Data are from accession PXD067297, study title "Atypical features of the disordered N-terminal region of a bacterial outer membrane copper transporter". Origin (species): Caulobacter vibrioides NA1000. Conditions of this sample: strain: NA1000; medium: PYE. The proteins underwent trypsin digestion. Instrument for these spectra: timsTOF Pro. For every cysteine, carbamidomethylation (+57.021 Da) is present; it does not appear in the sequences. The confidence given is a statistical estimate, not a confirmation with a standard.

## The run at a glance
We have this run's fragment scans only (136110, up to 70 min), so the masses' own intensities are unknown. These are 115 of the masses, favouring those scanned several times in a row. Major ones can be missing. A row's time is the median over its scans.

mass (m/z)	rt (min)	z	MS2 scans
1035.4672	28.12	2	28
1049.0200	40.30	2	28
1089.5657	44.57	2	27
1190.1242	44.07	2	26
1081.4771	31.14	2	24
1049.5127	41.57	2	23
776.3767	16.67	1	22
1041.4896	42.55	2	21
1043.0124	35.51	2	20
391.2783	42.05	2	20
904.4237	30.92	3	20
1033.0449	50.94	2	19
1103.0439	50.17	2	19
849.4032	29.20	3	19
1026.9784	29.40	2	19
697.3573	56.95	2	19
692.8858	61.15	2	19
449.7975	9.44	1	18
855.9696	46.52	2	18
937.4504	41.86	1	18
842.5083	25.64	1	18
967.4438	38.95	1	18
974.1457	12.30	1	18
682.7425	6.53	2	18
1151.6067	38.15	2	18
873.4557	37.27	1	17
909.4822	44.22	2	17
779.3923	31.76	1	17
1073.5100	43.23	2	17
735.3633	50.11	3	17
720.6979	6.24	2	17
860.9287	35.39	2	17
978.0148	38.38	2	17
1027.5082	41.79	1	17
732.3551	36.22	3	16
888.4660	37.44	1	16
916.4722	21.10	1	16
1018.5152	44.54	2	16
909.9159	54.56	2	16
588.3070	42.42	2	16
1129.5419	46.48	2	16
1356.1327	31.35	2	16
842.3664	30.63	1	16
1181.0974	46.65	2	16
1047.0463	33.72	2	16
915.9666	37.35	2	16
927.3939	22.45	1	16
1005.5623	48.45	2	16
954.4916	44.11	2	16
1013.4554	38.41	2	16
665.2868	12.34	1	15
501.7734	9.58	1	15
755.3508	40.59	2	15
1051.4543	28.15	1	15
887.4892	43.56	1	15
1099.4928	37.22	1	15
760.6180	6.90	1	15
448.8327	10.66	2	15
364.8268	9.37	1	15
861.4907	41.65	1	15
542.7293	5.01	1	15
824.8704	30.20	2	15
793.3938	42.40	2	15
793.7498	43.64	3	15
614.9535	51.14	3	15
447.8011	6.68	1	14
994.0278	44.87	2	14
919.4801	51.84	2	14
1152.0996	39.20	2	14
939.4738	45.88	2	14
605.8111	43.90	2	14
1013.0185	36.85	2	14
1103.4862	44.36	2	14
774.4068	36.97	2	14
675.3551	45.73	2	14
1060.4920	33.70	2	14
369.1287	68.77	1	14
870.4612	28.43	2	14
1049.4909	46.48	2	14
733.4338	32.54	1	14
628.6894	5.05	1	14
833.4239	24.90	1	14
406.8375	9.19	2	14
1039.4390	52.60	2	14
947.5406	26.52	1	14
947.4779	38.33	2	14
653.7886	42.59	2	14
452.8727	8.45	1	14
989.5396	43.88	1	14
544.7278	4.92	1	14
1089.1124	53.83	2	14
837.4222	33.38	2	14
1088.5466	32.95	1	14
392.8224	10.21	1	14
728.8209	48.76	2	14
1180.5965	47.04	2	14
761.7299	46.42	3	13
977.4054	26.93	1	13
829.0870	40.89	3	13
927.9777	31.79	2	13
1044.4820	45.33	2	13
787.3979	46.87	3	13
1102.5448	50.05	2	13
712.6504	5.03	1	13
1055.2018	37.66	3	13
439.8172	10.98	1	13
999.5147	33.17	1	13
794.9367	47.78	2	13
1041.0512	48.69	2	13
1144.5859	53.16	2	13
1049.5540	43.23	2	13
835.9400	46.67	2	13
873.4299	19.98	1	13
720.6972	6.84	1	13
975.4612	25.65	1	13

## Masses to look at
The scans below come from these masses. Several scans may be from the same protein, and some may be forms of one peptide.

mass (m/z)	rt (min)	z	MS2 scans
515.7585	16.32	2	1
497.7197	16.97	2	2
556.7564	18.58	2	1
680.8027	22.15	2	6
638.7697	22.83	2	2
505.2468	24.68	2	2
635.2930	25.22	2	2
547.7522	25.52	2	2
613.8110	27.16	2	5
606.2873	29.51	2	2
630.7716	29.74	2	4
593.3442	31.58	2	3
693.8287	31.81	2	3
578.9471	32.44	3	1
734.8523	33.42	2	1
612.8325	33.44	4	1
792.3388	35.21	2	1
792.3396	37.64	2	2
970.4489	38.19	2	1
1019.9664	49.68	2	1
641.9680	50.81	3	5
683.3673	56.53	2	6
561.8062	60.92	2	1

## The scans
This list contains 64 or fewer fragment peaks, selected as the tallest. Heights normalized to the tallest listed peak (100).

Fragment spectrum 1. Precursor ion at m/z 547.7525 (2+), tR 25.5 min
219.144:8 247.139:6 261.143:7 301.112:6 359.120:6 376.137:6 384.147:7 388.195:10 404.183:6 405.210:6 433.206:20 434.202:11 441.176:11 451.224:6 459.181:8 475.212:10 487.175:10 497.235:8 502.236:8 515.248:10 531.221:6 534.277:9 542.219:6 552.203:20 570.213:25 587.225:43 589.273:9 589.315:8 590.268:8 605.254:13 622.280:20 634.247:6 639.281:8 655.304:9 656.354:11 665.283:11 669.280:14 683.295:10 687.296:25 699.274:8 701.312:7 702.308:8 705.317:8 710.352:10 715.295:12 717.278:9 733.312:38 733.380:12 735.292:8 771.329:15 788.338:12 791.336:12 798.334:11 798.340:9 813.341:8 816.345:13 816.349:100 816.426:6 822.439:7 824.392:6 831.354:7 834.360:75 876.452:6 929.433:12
Assignments:
261.143,y2 +IE
791.336,y7
433.206,b4
605.254,b6 +DG
733.312,b7 +Q
834.360,b8 +T
715.295,b7-H2O
816.349,b8-H2O
929.433,b9-H2O
405.210,a4
705.317,a7
301.112,internal DGQ
359.120,internal GEDG
Ranking:
* FVGEDGQTIE (98%)
Protein: Isocitrate dehydrogenase [NADP] (CCNA_02607, A0A0H3C9I5)

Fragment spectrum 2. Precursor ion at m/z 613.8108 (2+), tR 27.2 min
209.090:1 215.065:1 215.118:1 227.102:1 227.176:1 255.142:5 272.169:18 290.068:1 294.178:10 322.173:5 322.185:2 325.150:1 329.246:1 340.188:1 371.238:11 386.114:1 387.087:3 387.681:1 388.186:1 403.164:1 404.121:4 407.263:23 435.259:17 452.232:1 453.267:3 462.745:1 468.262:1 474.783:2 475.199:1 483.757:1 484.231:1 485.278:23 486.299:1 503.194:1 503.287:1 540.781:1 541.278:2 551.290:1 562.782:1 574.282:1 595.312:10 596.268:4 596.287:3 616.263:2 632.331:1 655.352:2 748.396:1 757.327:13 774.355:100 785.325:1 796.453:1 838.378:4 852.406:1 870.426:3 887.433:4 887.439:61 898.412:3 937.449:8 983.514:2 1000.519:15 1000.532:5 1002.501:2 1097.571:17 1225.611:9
Assignments:
272.169,y2 +PR
371.238,y3 +V
485.278,y4 +N
774.355,y6 +CQ(deam)
387.681,y6++
887.439,y7 +I
1000.519,y8 +I
1097.571,y9 +P
227.102,b2 +EP
340.188,b3 +I
453.267,b4 +I
255.142,y2-NH3
468.262,y4-NH3
757.327,y6-NH3
870.426,y7-NH3
983.514,y8-NH3
540.781,y9-NH3++
209.090,b2-H2O
322.173,b3-H2O
435.259,b4-H2O
838.378,b7-H2O
937.449,b8-H2O
227.176,internal II
403.164,internal ICQ(deam)
404.121,internal CQ(deam)N
Ranking:
* EPIICQ(deam)NVPR (98%)
Protein: Isocitrate dehydrogenase [NADP] (CCNA_02607, A0A0H3C9I5)

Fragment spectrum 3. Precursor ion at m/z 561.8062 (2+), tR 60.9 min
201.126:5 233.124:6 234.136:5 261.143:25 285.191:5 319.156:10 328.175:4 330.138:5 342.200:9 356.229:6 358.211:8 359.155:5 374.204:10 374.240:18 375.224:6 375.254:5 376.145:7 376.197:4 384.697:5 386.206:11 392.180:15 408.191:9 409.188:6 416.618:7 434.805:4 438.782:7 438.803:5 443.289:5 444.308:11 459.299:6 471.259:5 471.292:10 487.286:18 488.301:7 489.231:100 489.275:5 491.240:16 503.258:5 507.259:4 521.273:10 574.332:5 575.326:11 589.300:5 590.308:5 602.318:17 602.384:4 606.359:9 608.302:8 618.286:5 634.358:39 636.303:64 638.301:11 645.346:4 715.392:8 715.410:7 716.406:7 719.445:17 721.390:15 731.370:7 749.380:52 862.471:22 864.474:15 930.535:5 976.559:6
Assignments:
261.143,y2 +LE
749.380,y6
374.240,b3 +LIF
471.292,b4 +P
634.358,b5 +Y
862.471,b7 +LD
731.370,y6-H2O
356.229,b3-H2O
606.359,a5
342.200,internal LDL
358.211,internal IFP
374.204,internal PYL
392.180,internal YLD
408.191,internal FPY
489.231,internal PYLD
521.273,internal IFPY
602.318,internal PYLDL
Ranking:
* LIFPYLDLE (90%)
Protein: Isocitrate dehydrogenase [NADP] (CCNA_02607, A0A0H3C9I5)

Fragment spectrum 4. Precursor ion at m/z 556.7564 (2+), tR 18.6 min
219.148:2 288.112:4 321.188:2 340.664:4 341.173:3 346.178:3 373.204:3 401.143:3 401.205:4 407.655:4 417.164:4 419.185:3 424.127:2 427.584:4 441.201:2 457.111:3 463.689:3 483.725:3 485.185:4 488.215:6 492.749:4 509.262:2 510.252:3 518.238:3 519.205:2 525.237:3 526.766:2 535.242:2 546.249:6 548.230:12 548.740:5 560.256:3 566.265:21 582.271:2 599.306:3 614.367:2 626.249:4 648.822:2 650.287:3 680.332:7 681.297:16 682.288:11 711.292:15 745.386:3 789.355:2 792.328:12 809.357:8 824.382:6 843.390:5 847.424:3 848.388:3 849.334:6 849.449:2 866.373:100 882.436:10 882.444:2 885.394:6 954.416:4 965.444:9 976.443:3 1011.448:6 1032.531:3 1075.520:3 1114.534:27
Assignments:
346.178,y3 +GNR
566.265,y5 +GY
681.297,y6 +D
809.357,y7 +Q
866.373,y8 +G
965.444,y9 +V
792.328,y7-NH3
849.334,y8-NH3
219.148,a2
Ranking:
* FVGQDGYGNR (99%)
Protein: NADH dehydrogenase (CCNA_01964, A0A0H3C8M7)

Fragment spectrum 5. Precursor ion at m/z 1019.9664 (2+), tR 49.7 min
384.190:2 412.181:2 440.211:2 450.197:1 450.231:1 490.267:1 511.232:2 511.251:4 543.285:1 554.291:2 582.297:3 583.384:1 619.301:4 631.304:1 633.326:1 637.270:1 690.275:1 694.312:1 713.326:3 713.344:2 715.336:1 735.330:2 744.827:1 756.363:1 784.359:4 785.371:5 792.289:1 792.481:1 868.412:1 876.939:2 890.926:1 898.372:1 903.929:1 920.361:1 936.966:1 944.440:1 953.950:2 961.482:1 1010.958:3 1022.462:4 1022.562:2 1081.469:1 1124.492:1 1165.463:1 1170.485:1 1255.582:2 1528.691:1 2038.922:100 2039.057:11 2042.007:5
Assignments:
490.267,y4
619.301,y5 +E
1255.582,y10
1528.691,y13 +AMA
412.181,b5
511.251,b6 +V
582.297,b7 +A
713.326,b8 +M
784.359,b9 +A
944.440,y8-NH3
384.190,a5
554.291,a7
1010.958,prec-H2O++
2038.922,prec
Ranking:
* APDAGVAMAMYNLDESIRD (90%)
Protein: Isocitrate dehydrogenase [NADP] (CCNA_02607, A0A0H3C9I5)

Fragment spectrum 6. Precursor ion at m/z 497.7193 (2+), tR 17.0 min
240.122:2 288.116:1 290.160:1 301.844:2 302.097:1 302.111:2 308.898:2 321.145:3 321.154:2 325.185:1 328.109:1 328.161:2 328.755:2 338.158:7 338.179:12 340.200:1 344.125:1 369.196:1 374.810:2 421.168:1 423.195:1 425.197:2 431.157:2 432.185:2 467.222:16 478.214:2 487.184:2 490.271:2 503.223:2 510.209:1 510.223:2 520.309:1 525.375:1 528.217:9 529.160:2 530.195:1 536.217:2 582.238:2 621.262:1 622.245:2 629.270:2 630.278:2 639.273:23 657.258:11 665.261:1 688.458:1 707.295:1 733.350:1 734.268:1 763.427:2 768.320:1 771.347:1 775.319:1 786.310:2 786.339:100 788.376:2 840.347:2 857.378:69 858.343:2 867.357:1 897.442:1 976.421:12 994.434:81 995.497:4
Assignments:
338.179,y2 +YR
467.222,y3 +Q(deam)
639.273,y5 +GD
786.339,y6 +F
857.378,y7 +A
528.217,b5
657.258,b6 +Q(deam)
321.154,y2-NH3
621.262,y5-H2O
622.245,y5-NH3
768.320,y6-H2O
840.347,y7-NH3
338.158,b3-H2O
510.209,b5-H2O
994.434,prec
302.097,internal GDQ(deam)
Ranking:
* HAFGDQ(deam)YR (99%)
Protein: Isocitrate dehydrogenase [NADP] (CCNA_02607, A0A0H3C9I5)

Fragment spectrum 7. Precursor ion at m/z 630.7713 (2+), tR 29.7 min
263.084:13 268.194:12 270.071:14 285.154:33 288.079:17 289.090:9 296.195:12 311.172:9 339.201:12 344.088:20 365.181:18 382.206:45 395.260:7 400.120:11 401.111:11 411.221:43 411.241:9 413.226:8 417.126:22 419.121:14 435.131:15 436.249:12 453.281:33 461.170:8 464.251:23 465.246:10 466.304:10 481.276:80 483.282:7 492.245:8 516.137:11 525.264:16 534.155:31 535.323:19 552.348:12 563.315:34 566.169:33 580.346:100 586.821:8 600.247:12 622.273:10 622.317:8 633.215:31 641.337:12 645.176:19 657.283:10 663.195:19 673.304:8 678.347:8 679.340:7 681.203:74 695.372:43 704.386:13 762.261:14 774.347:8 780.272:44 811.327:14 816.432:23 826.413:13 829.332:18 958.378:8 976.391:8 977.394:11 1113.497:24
Assignments:
263.084,y2 +DE
435.131,y4 +DG
566.169,y5 +M
681.203,y6 +D
780.272,y7 +V
976.391,y9 +PV
285.154,b3 +VAN
382.206,b4 +P
481.276,b5 +V
580.346,b6 +V
695.372,b7 +D
826.413,b8 +M
1113.497,b11 +DGD
417.126,y4-H2O
663.195,y6-H2O
762.261,y7-H2O
958.378,y9-H2O
365.181,b4-NH3
464.251,b5-NH3
563.315,b6-NH3
678.347,b7-NH3
453.281,a5
552.348,a6
296.195,internal PVV
311.172,internal NPV
411.221,internal PVVD
419.121,internal DMDG
461.170,internal VDMD
Ranking:
* VANPVVDMDGDE (99%)
Protein: Isocitrate dehydrogenase [NADP] (CCNA_02607, A0A0H3C9I5)

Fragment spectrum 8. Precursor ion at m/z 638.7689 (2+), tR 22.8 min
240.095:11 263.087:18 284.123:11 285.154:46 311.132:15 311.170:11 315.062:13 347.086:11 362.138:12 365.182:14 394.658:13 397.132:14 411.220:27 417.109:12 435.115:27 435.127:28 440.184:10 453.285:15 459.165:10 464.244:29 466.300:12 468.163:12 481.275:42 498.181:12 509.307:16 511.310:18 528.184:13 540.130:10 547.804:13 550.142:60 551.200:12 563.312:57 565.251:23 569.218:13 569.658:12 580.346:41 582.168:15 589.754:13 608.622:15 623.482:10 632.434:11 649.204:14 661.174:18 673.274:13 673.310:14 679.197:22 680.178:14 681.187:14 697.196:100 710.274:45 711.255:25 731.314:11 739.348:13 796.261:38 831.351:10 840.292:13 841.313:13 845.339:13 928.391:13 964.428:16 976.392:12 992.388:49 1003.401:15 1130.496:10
Against scan 7, the neutral mass is about 16.00 Da heavier. Shared peaks include that scan's b3, b5, b6, y2 and y4. Moved by the same mass: scan 7's y5 to 582.168, y6 to 697.196, y7 to 796.261, y9 to 992.388.
Assignments:
263.087,y2 +DE
435.127,y4 +DG
582.168,y5 +M(ox)
697.196,y6 +D
796.261,y7 +V
992.388,y9 +PV
285.154,b3 +VAN
481.275,b5 +PV
580.346,b6 +V
928.391,y9-CH4SO
365.182,b4-NH3
464.244,b5-NH3
563.312,b6-NH3
311.170,internal NPV
362.138,internal VDM(ox)
411.220,internal PVVD
435.115,internal DM(ox)DG
Ranking:
* VANPVVDM(ox)DGDE (99%)
Protein: Isocitrate dehydrogenase [NADP] (CCNA_02607, A0A0H3C9I5)

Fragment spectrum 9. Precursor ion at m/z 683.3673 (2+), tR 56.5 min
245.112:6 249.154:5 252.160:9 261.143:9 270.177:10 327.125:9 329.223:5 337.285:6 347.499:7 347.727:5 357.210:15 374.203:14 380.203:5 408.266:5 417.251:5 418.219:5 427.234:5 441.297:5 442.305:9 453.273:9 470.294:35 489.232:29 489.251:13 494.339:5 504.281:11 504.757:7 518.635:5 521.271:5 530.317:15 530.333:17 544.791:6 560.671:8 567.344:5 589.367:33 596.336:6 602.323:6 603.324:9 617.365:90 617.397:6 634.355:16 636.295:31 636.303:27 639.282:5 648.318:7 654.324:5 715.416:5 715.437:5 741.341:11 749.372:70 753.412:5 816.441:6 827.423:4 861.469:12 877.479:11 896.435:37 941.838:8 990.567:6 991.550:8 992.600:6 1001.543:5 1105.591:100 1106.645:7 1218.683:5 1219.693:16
Relative to scan 3, the neutral mass is about 243.12 Da heavier. Shared peaks include that scan's y2 and y6. Shifted by that mass: scan 3's b3 to 617.365 (b5 here), b5 to 877.479 (b7 here), b7 to 1105.591 (b9 here).
Assignments:
261.143,y2 +LE
489.251,y4 +LD
749.372,y6 +PY
896.435,y7 +F
357.210,b3 +DKL
470.294,b4 +I
617.365,b5 +F
877.479,b7 +PY
990.567,b8 +L
1105.591,b9 +D
1218.683,b10 +L
453.273,b4-NH3
544.791,b9-NH3++
329.223,a3
442.305,a4
589.367,a5
489.232,internal PYLD
521.271,internal IFPY
Ranking:
* DKLIFPYLDLE (99%)
Protein: Isocitrate dehydrogenase [NADP] (CCNA_02607, A0A0H3C9I5)

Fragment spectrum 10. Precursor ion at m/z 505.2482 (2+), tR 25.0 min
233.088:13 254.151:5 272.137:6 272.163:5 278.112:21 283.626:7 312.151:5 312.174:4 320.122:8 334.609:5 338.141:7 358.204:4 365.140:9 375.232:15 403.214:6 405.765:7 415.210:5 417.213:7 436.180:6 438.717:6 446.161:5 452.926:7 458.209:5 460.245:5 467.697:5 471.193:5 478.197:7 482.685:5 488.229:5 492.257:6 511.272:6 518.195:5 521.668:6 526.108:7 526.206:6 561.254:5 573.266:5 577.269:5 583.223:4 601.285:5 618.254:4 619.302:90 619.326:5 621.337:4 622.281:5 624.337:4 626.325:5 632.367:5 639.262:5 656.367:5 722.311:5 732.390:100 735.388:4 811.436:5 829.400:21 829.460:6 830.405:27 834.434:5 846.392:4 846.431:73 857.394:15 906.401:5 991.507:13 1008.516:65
Assignments:
375.232,y3 +SIR
619.302,y5 +DE
732.390,y6 +L
846.431,y7 +N
278.112,b2 +YN
722.311,b6
358.204,y3-NH3
601.285,y5-H2O
829.400,y7-NH3
415.210,y7-NH3++
Ranking:
* YNLDESIR (99%)
Protein: Isocitrate dehydrogenase [NADP] (CCNA_02607, A0A0H3C9I5)

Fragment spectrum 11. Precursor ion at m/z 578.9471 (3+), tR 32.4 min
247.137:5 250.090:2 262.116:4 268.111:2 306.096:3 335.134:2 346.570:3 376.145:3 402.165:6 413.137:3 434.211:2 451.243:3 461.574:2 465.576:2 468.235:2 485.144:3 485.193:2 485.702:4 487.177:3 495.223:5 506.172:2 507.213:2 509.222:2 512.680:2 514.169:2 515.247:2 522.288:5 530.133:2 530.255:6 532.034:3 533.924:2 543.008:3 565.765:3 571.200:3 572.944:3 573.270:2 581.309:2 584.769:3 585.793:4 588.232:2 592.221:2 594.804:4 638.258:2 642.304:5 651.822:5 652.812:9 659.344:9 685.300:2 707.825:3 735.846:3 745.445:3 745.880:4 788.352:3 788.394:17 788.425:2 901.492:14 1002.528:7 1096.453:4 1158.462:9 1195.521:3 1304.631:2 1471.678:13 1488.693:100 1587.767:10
Assignments:
522.288,y4
659.344,y5 +H
788.394,y6 +E
901.492,y7 +I
451.243,y7++
1002.528,y8 +T
651.822,y11++ +DGQ
1488.693,y13 +GE
1587.767,y14 +V
585.793,y10-NH3++
707.825,y12-NH3++
1471.678,y13-NH3
735.846,y13-H2O++
1195.521,b11-H2O
572.944,prec-H2O+++
573.270,prec-NH3+++
402.165,internal DGQT
495.223,internal EHEV
Ranking:
* FVGEDGQTIEHEVFK (99%)
Protein: Isocitrate dehydrogenase [NADP] (CCNA_02607, A0A0H3C9I5)

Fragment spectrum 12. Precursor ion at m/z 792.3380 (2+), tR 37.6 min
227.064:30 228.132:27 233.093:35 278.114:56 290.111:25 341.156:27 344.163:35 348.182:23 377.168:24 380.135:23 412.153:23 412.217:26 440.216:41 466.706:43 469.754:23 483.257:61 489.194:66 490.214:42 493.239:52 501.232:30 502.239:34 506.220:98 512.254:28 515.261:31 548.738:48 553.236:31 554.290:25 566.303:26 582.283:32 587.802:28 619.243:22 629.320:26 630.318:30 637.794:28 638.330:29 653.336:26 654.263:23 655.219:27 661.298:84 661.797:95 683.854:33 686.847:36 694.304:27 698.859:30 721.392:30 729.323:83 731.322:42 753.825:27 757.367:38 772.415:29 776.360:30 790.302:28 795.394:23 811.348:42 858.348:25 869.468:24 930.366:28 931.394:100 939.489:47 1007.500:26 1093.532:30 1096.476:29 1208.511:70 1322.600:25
Assignments:
490.214,y4
582.283,b7
729.323,b8 +M(ox)
931.394,b10 +AM
1208.511,b12 +YN
493.239,b6-H2O
554.290,a7
Ranking:
* APDAGVAM(ox)AMYNLDE (80%)
* something unlisted (20%)
Protein: Isocitrate dehydrogenase [NADP] (CCNA_02607, A0A0H3C9I5), if the peptide is right

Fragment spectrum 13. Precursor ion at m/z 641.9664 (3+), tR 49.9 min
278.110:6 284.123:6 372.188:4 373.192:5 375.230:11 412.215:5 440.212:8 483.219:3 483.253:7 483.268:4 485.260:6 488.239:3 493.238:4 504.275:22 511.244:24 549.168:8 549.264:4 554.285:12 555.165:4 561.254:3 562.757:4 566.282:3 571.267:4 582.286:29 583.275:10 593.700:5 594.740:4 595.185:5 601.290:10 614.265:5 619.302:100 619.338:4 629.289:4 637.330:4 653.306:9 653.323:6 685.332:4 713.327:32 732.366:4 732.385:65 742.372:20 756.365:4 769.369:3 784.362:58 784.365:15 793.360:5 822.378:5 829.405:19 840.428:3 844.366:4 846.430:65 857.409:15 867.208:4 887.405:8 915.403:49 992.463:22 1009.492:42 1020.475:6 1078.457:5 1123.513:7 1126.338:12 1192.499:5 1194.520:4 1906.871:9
Against scan 5, the neutral mass is about 115.04 Da lighter. The peaks in common include scan 5's b6, b7, b8 and b9. Shifted by that mass: scan 5's y4 to 375.230 (y3 here).
Assignments:
375.230,y3 +SIR
504.275,y4 +E
619.302,y5 +D
732.385,y6 +L
846.430,y7 +N
1009.492,y8 +Y
284.123,b3 +APD
511.244,b6 +AGV
582.286,b7 +A
713.327,b8 +M
784.365,b9 +A
915.403,b10 +M
1078.457,b11 +Y
1192.499,b12 +N
601.290,y5-H2O
829.405,y7-NH3
992.463,y8-NH3
1123.513,y9-NH3
493.238,b6-H2O
483.253,a6
685.332,a8
756.365,a9
887.405,a10
278.110,internal YN
373.192,internal VAMA
440.212,internal PDAGV
Ranking:
* APDAGVAMAMYNLDESIR (99%)
Protein: Isocitrate dehydrogenase [NADP] (CCNA_02607, A0A0H3C9I5)

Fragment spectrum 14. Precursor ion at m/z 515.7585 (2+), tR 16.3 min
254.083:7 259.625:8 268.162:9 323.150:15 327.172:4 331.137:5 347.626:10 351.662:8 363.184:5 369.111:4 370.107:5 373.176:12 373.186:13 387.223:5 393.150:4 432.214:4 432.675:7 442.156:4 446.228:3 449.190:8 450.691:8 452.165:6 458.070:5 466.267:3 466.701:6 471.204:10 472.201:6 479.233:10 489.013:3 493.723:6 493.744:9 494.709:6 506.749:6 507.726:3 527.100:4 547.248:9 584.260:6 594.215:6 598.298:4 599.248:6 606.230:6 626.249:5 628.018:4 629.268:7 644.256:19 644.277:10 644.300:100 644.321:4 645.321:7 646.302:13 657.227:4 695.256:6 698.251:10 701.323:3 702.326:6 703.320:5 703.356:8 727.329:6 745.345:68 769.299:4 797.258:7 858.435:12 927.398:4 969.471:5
Assignments:
432.214,y3 +EQR
547.248,y4 +D
644.300,y5 +P
745.345,y6 +T
373.176,y6++
858.435,y7 +I
387.223,b4
727.329,y6-H2O
268.162,b3-H2O
466.267,b5-H2O
506.749,prec-H2O++
Ranking:
* ATITPDEQR (99%)
Protein: Isocitrate dehydrogenase [NADP] (CCNA_02607, A0A0H3C9I5)

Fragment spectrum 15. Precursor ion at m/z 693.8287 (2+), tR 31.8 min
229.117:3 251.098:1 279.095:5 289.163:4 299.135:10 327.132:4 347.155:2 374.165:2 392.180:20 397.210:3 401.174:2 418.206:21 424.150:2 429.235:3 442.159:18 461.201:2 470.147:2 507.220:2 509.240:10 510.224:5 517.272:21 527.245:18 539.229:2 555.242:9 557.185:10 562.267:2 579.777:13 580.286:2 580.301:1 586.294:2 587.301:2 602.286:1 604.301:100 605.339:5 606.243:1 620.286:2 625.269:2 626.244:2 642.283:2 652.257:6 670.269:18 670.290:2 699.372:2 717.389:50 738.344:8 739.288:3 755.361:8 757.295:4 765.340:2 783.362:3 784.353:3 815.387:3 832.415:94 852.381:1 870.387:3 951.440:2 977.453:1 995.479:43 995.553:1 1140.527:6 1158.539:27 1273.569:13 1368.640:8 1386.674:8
Assignments:
289.163,y2 +NR
418.206,y3 +E
517.272,y4 +V
604.301,y5 +S
717.389,y6 +L
832.415,y7 +D
995.479,y8 +Y
1158.539,y9 +Y
579.777,y9++
1273.569,y10 +D
229.117,b2 +LD
392.180,b3 +Y
555.242,b4 +Y
670.269,b5 +D
783.362,b6 +L
870.387,b7 +S
401.174,y3-NH3
586.294,y5-H2O
699.372,y6-H2O
815.387,y7-NH3
977.453,y8-H2O
1140.527,y9-H2O
374.165,b3-H2O
652.257,b5-H2O
765.340,b6-H2O
852.381,b7-H2O
951.440,b8-H2O
755.361,a6
279.095,internal DY
327.132,internal YY
429.235,internal LSVE
442.159,internal DYY
557.185,internal DYYD
Ranking:
* LDYYDLSVENR (99%)
Protein: Isocitrate dehydrogenase [NADP] (CCNA_02607, A0A0H3C9I5)

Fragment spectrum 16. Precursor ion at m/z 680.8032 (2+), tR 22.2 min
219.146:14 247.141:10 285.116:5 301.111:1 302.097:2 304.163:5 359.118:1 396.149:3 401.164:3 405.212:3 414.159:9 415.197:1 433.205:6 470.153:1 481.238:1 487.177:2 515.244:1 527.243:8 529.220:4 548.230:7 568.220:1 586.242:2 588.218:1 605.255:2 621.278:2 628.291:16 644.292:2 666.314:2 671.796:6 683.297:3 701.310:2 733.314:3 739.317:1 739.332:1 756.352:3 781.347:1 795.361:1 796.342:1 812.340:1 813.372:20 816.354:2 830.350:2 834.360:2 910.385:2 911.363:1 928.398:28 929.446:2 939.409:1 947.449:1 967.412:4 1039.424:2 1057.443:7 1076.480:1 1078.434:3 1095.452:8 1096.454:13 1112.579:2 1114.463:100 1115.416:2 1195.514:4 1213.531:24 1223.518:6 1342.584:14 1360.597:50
Relative to scan 1, the neutral mass is about 266.10 Da heavier. Shared peaks include scan 1's b4, b6, b7 and b8. Moved by the same mass: that scan's y2 to 527.243 (y4 here), y7 to 1057.443 (y9 here).
Assignments:
285.116,y2 +HE
414.159,y3 +E
527.243,y4 +I
628.291,y5 +T
756.352,y6 +Q
813.372,y7 +G
928.398,y8 +D
1057.443,y9 +E
529.220,y9++
1114.463,y10 +G
247.141,b2 +FV
304.163,b3 +G
433.205,b4 +E
548.230,b5 +D
605.255,b6 +G
733.314,b7 +Q
834.360,b8 +T
947.449,b9 +I
1076.480,b10 +E
1213.531,b11 +H
396.149,y3-H2O
739.332,y6-NH3
795.361,y7-H2O
796.342,y7-NH3
910.385,y8-H2O
911.363,y8-NH3
1039.424,y9-H2O
1096.454,y10-H2O
1195.514,y11-H2O
415.197,b4-H2O
816.354,b8-H2O
929.446,b9-H2O
219.146,a2
405.212,a4
671.796,prec-H2O++
1360.597,prec
301.111,internal DGQ
302.097,internal GED
359.118,internal GEDG
401.164,internal VGED
481.238,internal TIEH
Ranking:
* FVGEDGQTIEHE (99%)
Protein: Isocitrate dehydrogenase [NADP] (CCNA_02607, A0A0H3C9I5)

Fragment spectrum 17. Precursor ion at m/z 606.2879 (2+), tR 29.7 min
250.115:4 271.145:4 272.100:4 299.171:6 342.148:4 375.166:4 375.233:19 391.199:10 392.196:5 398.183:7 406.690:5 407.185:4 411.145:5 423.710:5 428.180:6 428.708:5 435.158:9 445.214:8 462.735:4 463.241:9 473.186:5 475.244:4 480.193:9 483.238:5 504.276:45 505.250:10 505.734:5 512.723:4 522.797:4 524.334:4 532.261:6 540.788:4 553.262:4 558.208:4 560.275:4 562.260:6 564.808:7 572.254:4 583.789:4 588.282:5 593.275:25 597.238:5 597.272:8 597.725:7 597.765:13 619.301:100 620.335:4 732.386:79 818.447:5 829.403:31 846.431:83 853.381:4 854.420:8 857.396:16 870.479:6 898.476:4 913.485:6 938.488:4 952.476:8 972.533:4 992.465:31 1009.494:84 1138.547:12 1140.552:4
Compared with scan 10, this peptide measures about 202.08 Da heavier. Recurring here: that scan's y3, y5, y6 and y7. Moved by the same mass: scan 10's b2 to 480.193 (b4 here).
Assignments:
375.233,y3 +SIR
504.276,y4 +E
619.301,y5 +D
732.386,y6 +L
846.431,y7 +N
1009.494,y8 +Y
505.250,y8++
480.193,b4
593.275,b5 +L
829.403,y7-NH3
992.465,y8-NH3
562.260,y9-NH3++
391.199,internal YNL
Ranking:
* AMYNLDESIR (99%)
Protein: Isocitrate dehydrogenase [NADP] (CCNA_02607, A0A0H3C9I5)

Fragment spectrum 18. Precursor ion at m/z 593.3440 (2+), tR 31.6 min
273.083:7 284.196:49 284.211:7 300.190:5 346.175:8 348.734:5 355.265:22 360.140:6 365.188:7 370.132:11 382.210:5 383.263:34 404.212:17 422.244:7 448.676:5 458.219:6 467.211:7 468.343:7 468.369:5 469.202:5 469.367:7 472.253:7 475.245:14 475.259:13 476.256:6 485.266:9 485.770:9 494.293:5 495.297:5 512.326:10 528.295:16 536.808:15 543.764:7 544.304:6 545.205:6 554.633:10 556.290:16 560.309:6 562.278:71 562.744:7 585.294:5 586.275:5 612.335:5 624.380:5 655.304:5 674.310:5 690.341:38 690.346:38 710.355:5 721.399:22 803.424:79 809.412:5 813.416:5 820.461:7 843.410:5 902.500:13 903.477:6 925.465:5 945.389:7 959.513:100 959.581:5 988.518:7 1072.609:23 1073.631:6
Assignments:
404.212,y4
475.245,y5 +A
562.278,y6 +S
690.341,y7 +Q
803.424,y8 +L
902.500,y9 +V
959.513,y10 +G
1072.609,y11 +L
536.808,y11++
284.196,b3 +ILG
383.263,b4 +V
458.219,y5-NH3
528.295,y11-NH3++
Ranking:
* ILGVLQSAGEAK (99%)
Protein: Conserved hypothetical secreted protein (CCNA_03780, A0A0H3CD68)

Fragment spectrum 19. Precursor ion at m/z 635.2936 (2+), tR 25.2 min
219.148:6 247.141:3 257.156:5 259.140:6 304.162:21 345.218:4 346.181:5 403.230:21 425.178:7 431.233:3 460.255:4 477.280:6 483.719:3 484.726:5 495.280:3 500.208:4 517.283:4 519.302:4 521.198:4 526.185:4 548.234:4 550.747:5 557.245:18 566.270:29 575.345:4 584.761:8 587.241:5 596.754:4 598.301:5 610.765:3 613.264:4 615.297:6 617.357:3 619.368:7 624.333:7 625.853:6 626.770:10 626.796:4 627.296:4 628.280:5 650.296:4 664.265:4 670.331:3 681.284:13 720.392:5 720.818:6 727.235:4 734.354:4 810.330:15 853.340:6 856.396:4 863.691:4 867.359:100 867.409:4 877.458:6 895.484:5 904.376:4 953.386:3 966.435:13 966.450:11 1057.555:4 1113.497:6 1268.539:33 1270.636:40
Against scan 4, this peptide measures about 157.07 Da heavier. Shared peaks include that scan's y3, y5 and y6. Shifted by that mass: that scan's y7 to 966.435 (y9 here).
Assignments:
346.181,y3 +GNR
566.270,y5 +GY
681.284,y6 +D
810.330,y7 +Q(deam)
867.359,y8 +G
966.435,y9 +V
483.719,y9++
1113.497,y10 +F
557.245,y10++
304.162,b3 +GVF
403.230,b4 +V
460.255,b5 +G
664.265,y6-NH3
425.178,y8-H2O++
219.148,internal VF-CO
247.141,internal VF
Ranking:
* GVFVGQ(deam)DGYGNR (99%)
Protein: NADH dehydrogenase (CCNA_01964, A0A0H3C8M7)

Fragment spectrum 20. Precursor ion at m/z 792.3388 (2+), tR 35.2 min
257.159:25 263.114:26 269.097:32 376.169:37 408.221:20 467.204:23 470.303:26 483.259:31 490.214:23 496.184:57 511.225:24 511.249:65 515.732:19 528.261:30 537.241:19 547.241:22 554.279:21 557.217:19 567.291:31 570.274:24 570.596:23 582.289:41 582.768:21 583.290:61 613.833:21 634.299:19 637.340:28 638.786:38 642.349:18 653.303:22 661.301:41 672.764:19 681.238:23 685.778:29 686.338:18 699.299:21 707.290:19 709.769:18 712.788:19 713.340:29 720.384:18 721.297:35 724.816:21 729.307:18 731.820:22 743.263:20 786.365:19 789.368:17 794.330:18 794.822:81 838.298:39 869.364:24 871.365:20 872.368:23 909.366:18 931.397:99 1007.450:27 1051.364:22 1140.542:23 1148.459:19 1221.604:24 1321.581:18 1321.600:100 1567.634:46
Compared with scan 13, the neutral mass is about 340.21 Da lighter. Recurring here: that scan's b6, b7 and b8.
Assignments:
376.169,y3 +LDE
490.214,y4 +N
871.365,y7 +AM(ox)Y
511.249,b6
582.289,b7 +A
713.340,b8 +M
931.397,b10 +AM(ox)
1321.600,b13 +YNL
483.259,a6
496.184,internal AM(ox)YN
Ranking:
* APDAGVAMAM(ox)YNLDE (95%)
Protein: Isocitrate dehydrogenase [NADP] (CCNA_02607, A0A0H3C9I5)

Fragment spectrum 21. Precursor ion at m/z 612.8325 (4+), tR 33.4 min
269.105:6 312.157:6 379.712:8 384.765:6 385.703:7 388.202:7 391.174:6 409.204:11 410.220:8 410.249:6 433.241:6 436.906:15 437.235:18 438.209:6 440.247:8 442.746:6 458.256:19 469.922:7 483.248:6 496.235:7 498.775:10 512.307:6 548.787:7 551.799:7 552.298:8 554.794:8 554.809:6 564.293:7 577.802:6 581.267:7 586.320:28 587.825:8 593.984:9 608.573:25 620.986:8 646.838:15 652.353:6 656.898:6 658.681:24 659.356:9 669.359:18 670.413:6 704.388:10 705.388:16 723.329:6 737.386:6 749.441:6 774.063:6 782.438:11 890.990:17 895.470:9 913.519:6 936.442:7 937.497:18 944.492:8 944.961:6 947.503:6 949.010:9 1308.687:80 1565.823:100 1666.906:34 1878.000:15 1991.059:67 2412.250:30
Assignments:
379.712,y7++
586.320,y10++ +AWR
1308.687,y11 +H
436.906,y11+++
704.388,y12++ +V
469.922,y12+++
1565.823,y14 +GT
1666.906,y15 +T
593.984,y16+++ +L
947.503,y17++ +N
1991.059,y18 +P
774.063,y21+++ +DTL
458.256,b4
669.359,b6 +PN
782.438,b7 +L
577.802,y10-NH3++
440.247,b4-H2O
433.241,b8-H2O++
608.573,prec-NH3++++
Ranking:
* KDTLPNLTGTVHAWRPQGSLTR (90%)
Protein: NADH dehydrogenase (CCNA_01964, A0A0H3C8M7)

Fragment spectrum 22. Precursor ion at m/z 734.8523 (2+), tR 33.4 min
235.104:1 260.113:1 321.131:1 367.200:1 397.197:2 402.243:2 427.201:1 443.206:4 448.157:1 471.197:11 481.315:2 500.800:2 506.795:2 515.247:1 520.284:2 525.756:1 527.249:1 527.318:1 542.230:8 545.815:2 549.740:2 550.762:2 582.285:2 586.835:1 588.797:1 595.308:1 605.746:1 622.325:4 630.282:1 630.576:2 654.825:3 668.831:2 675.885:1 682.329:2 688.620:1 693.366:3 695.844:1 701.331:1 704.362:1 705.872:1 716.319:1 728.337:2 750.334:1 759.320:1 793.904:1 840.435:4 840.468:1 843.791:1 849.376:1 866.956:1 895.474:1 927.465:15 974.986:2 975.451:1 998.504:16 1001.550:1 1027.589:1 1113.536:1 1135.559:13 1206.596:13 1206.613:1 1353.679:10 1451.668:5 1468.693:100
Assignments:
402.243,y3 +LNR
622.325,y5 +YG
693.366,y6 +A
840.435,y7 +F
927.465,y8 +S
998.504,y9 +A
1135.559,y10 +H
1206.596,y11 +A
1353.679,y12 +F
471.197,b4
542.230,b5 +A
668.831,y12-NH3++
235.104,a2
1468.693,prec
Ranking:
* DFAHASFAYGLNR (99%)
Protein: Isocitrate dehydrogenase [NADP] (CCNA_02607, A0A0H3C9I5)

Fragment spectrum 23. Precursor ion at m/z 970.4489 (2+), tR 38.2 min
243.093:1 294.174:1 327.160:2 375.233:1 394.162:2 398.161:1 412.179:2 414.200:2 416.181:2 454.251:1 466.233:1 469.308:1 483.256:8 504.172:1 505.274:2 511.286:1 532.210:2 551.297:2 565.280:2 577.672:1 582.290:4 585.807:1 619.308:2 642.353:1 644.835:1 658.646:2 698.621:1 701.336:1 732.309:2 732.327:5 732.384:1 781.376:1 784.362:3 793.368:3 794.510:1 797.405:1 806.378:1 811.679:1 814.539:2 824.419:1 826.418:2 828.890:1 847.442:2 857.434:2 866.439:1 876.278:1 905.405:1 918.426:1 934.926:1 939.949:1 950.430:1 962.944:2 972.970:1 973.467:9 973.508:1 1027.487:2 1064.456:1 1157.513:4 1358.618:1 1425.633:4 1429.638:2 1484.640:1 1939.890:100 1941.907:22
Relative to scan 13, the neutral mass is about 16.01 Da heavier. Shared peaks include that scan's b7, b9, y3, y5 and y6.
Assignments:
375.233,y3 +SIR
619.308,y5 +DE
732.384,y6 +L
1358.618,y11
1429.638,y12 +A
793.368,y14++ +GV
828.890,y15++ +A
934.926,y17++ +PD
412.179,b5
582.290,b7 +VA
784.362,b9 +MA
1939.890,prec
Ranking:
* APDAGVAMAM(ox)YNLDESIR (85%)
* APDAGVAM(ox)AMYNLDESIR (5%)
Protein: Isocitrate dehydrogenase [NADP] (CCNA_02607, A0A0H3C9I5)

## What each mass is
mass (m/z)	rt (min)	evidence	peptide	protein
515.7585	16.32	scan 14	ATITPDEQR	Isocitrate dehydrogenase [NADP] (A0A0H3C9I5)
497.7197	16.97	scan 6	HAFGDQ(deam)YR	Isocitrate dehydrogenase [NADP] (A0A0H3C9I5)
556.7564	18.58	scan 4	FVGQDGYGNR	NADH dehydrogenase (A0A0H3C8M7)
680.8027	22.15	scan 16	FVGEDGQTIEHE	Isocitrate dehydrogenase [NADP] (A0A0H3C9I5)
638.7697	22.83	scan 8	VANPVVDM(ox)DGDE	Isocitrate dehydrogenase [NADP] (A0A0H3C9I5)
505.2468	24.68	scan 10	YNLDESIR	Isocitrate dehydrogenase [NADP] (A0A0H3C9I5)
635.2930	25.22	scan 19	GVFVGQ(deam)DGYGNR	NADH dehydrogenase (A0A0H3C8M7)
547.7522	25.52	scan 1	FVGEDGQTIE	Isocitrate dehydrogenase [NADP] (A0A0H3C9I5)
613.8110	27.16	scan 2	EPIICQ(deam)NVPR	Isocitrate dehydrogenase [NADP] (A0A0H3C9I5)
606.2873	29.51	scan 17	AMYNLDESIR	Isocitrate dehydrogenase [NADP] (A0A0H3C9I5)
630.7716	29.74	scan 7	VANPVVDMDGDE	Isocitrate dehydrogenase [NADP] (A0A0H3C9I5)
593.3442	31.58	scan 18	ILGVLQSAGEAK	Conserved hypothetical secreted protein (A0A0H3CD68)
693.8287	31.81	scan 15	LDYYDLSVENR	Isocitrate dehydrogenase [NADP] (A0A0H3C9I5)
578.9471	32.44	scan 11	FVGEDGQTIEHEVFK	Isocitrate dehydrogenase [NADP] (A0A0H3C9I5)
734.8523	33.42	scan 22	DFAHASFAYGLNR	Isocitrate dehydrogenase [NADP] (A0A0H3C9I5)
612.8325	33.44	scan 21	KDTLPNLTGTVHAWRPQGSLTR	NADH dehydrogenase (A0A0H3C8M7)
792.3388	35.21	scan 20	APDAGVAMAM(ox)YNLDE	Isocitrate dehydrogenase [NADP] (A0A0H3C9I5)
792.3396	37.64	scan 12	APDAGVAM(ox)AMYNLDE (uncertain)	Isocitrate dehydrogenase [NADP] (A0A0H3C9I5), if the peptide is right
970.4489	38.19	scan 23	APDAGVAMAM(ox)YNLDESIR (site uncertain)	Isocitrate dehydrogenase [NADP] (A0A0H3C9I5)
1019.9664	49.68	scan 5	APDAGVAMAMYNLDESIRD	Isocitrate dehydrogenase [NADP] (A0A0H3C9I5)
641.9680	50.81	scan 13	APDAGVAMAMYNLDESIR	Isocitrate dehydrogenase [NADP] (A0A0H3C9I5)
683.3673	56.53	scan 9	DKLIFPYLDLE	Isocitrate dehydrogenase [NADP] (A0A0H3C9I5)
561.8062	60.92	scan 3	LIFPYLDLE	Isocitrate dehydrogenase [NADP] (A0A0H3C9I5)

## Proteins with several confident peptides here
- Scans 1, 2, 3, 5, 6, 7, 8, 9, 10, 11, 13, 14, 15, 16, 17, 20, 22 and 23: 16 peptides of Isocitrate dehydrogenase [NADP] (CCNA_02607, A0A0H3C9I5). These scans cover residues 6-17, 28-49, 74-82, 110-119, 133-140 and 156-201 of its 403 residues. Scan 12 may belong here too.
- Scans 4, 19 and 21: 3 peptides of NADH dehydrogenase (CCNA_01964, A0A0H3C8M7). These scans cover residues 24-35 and 93-114 of its 131 residues.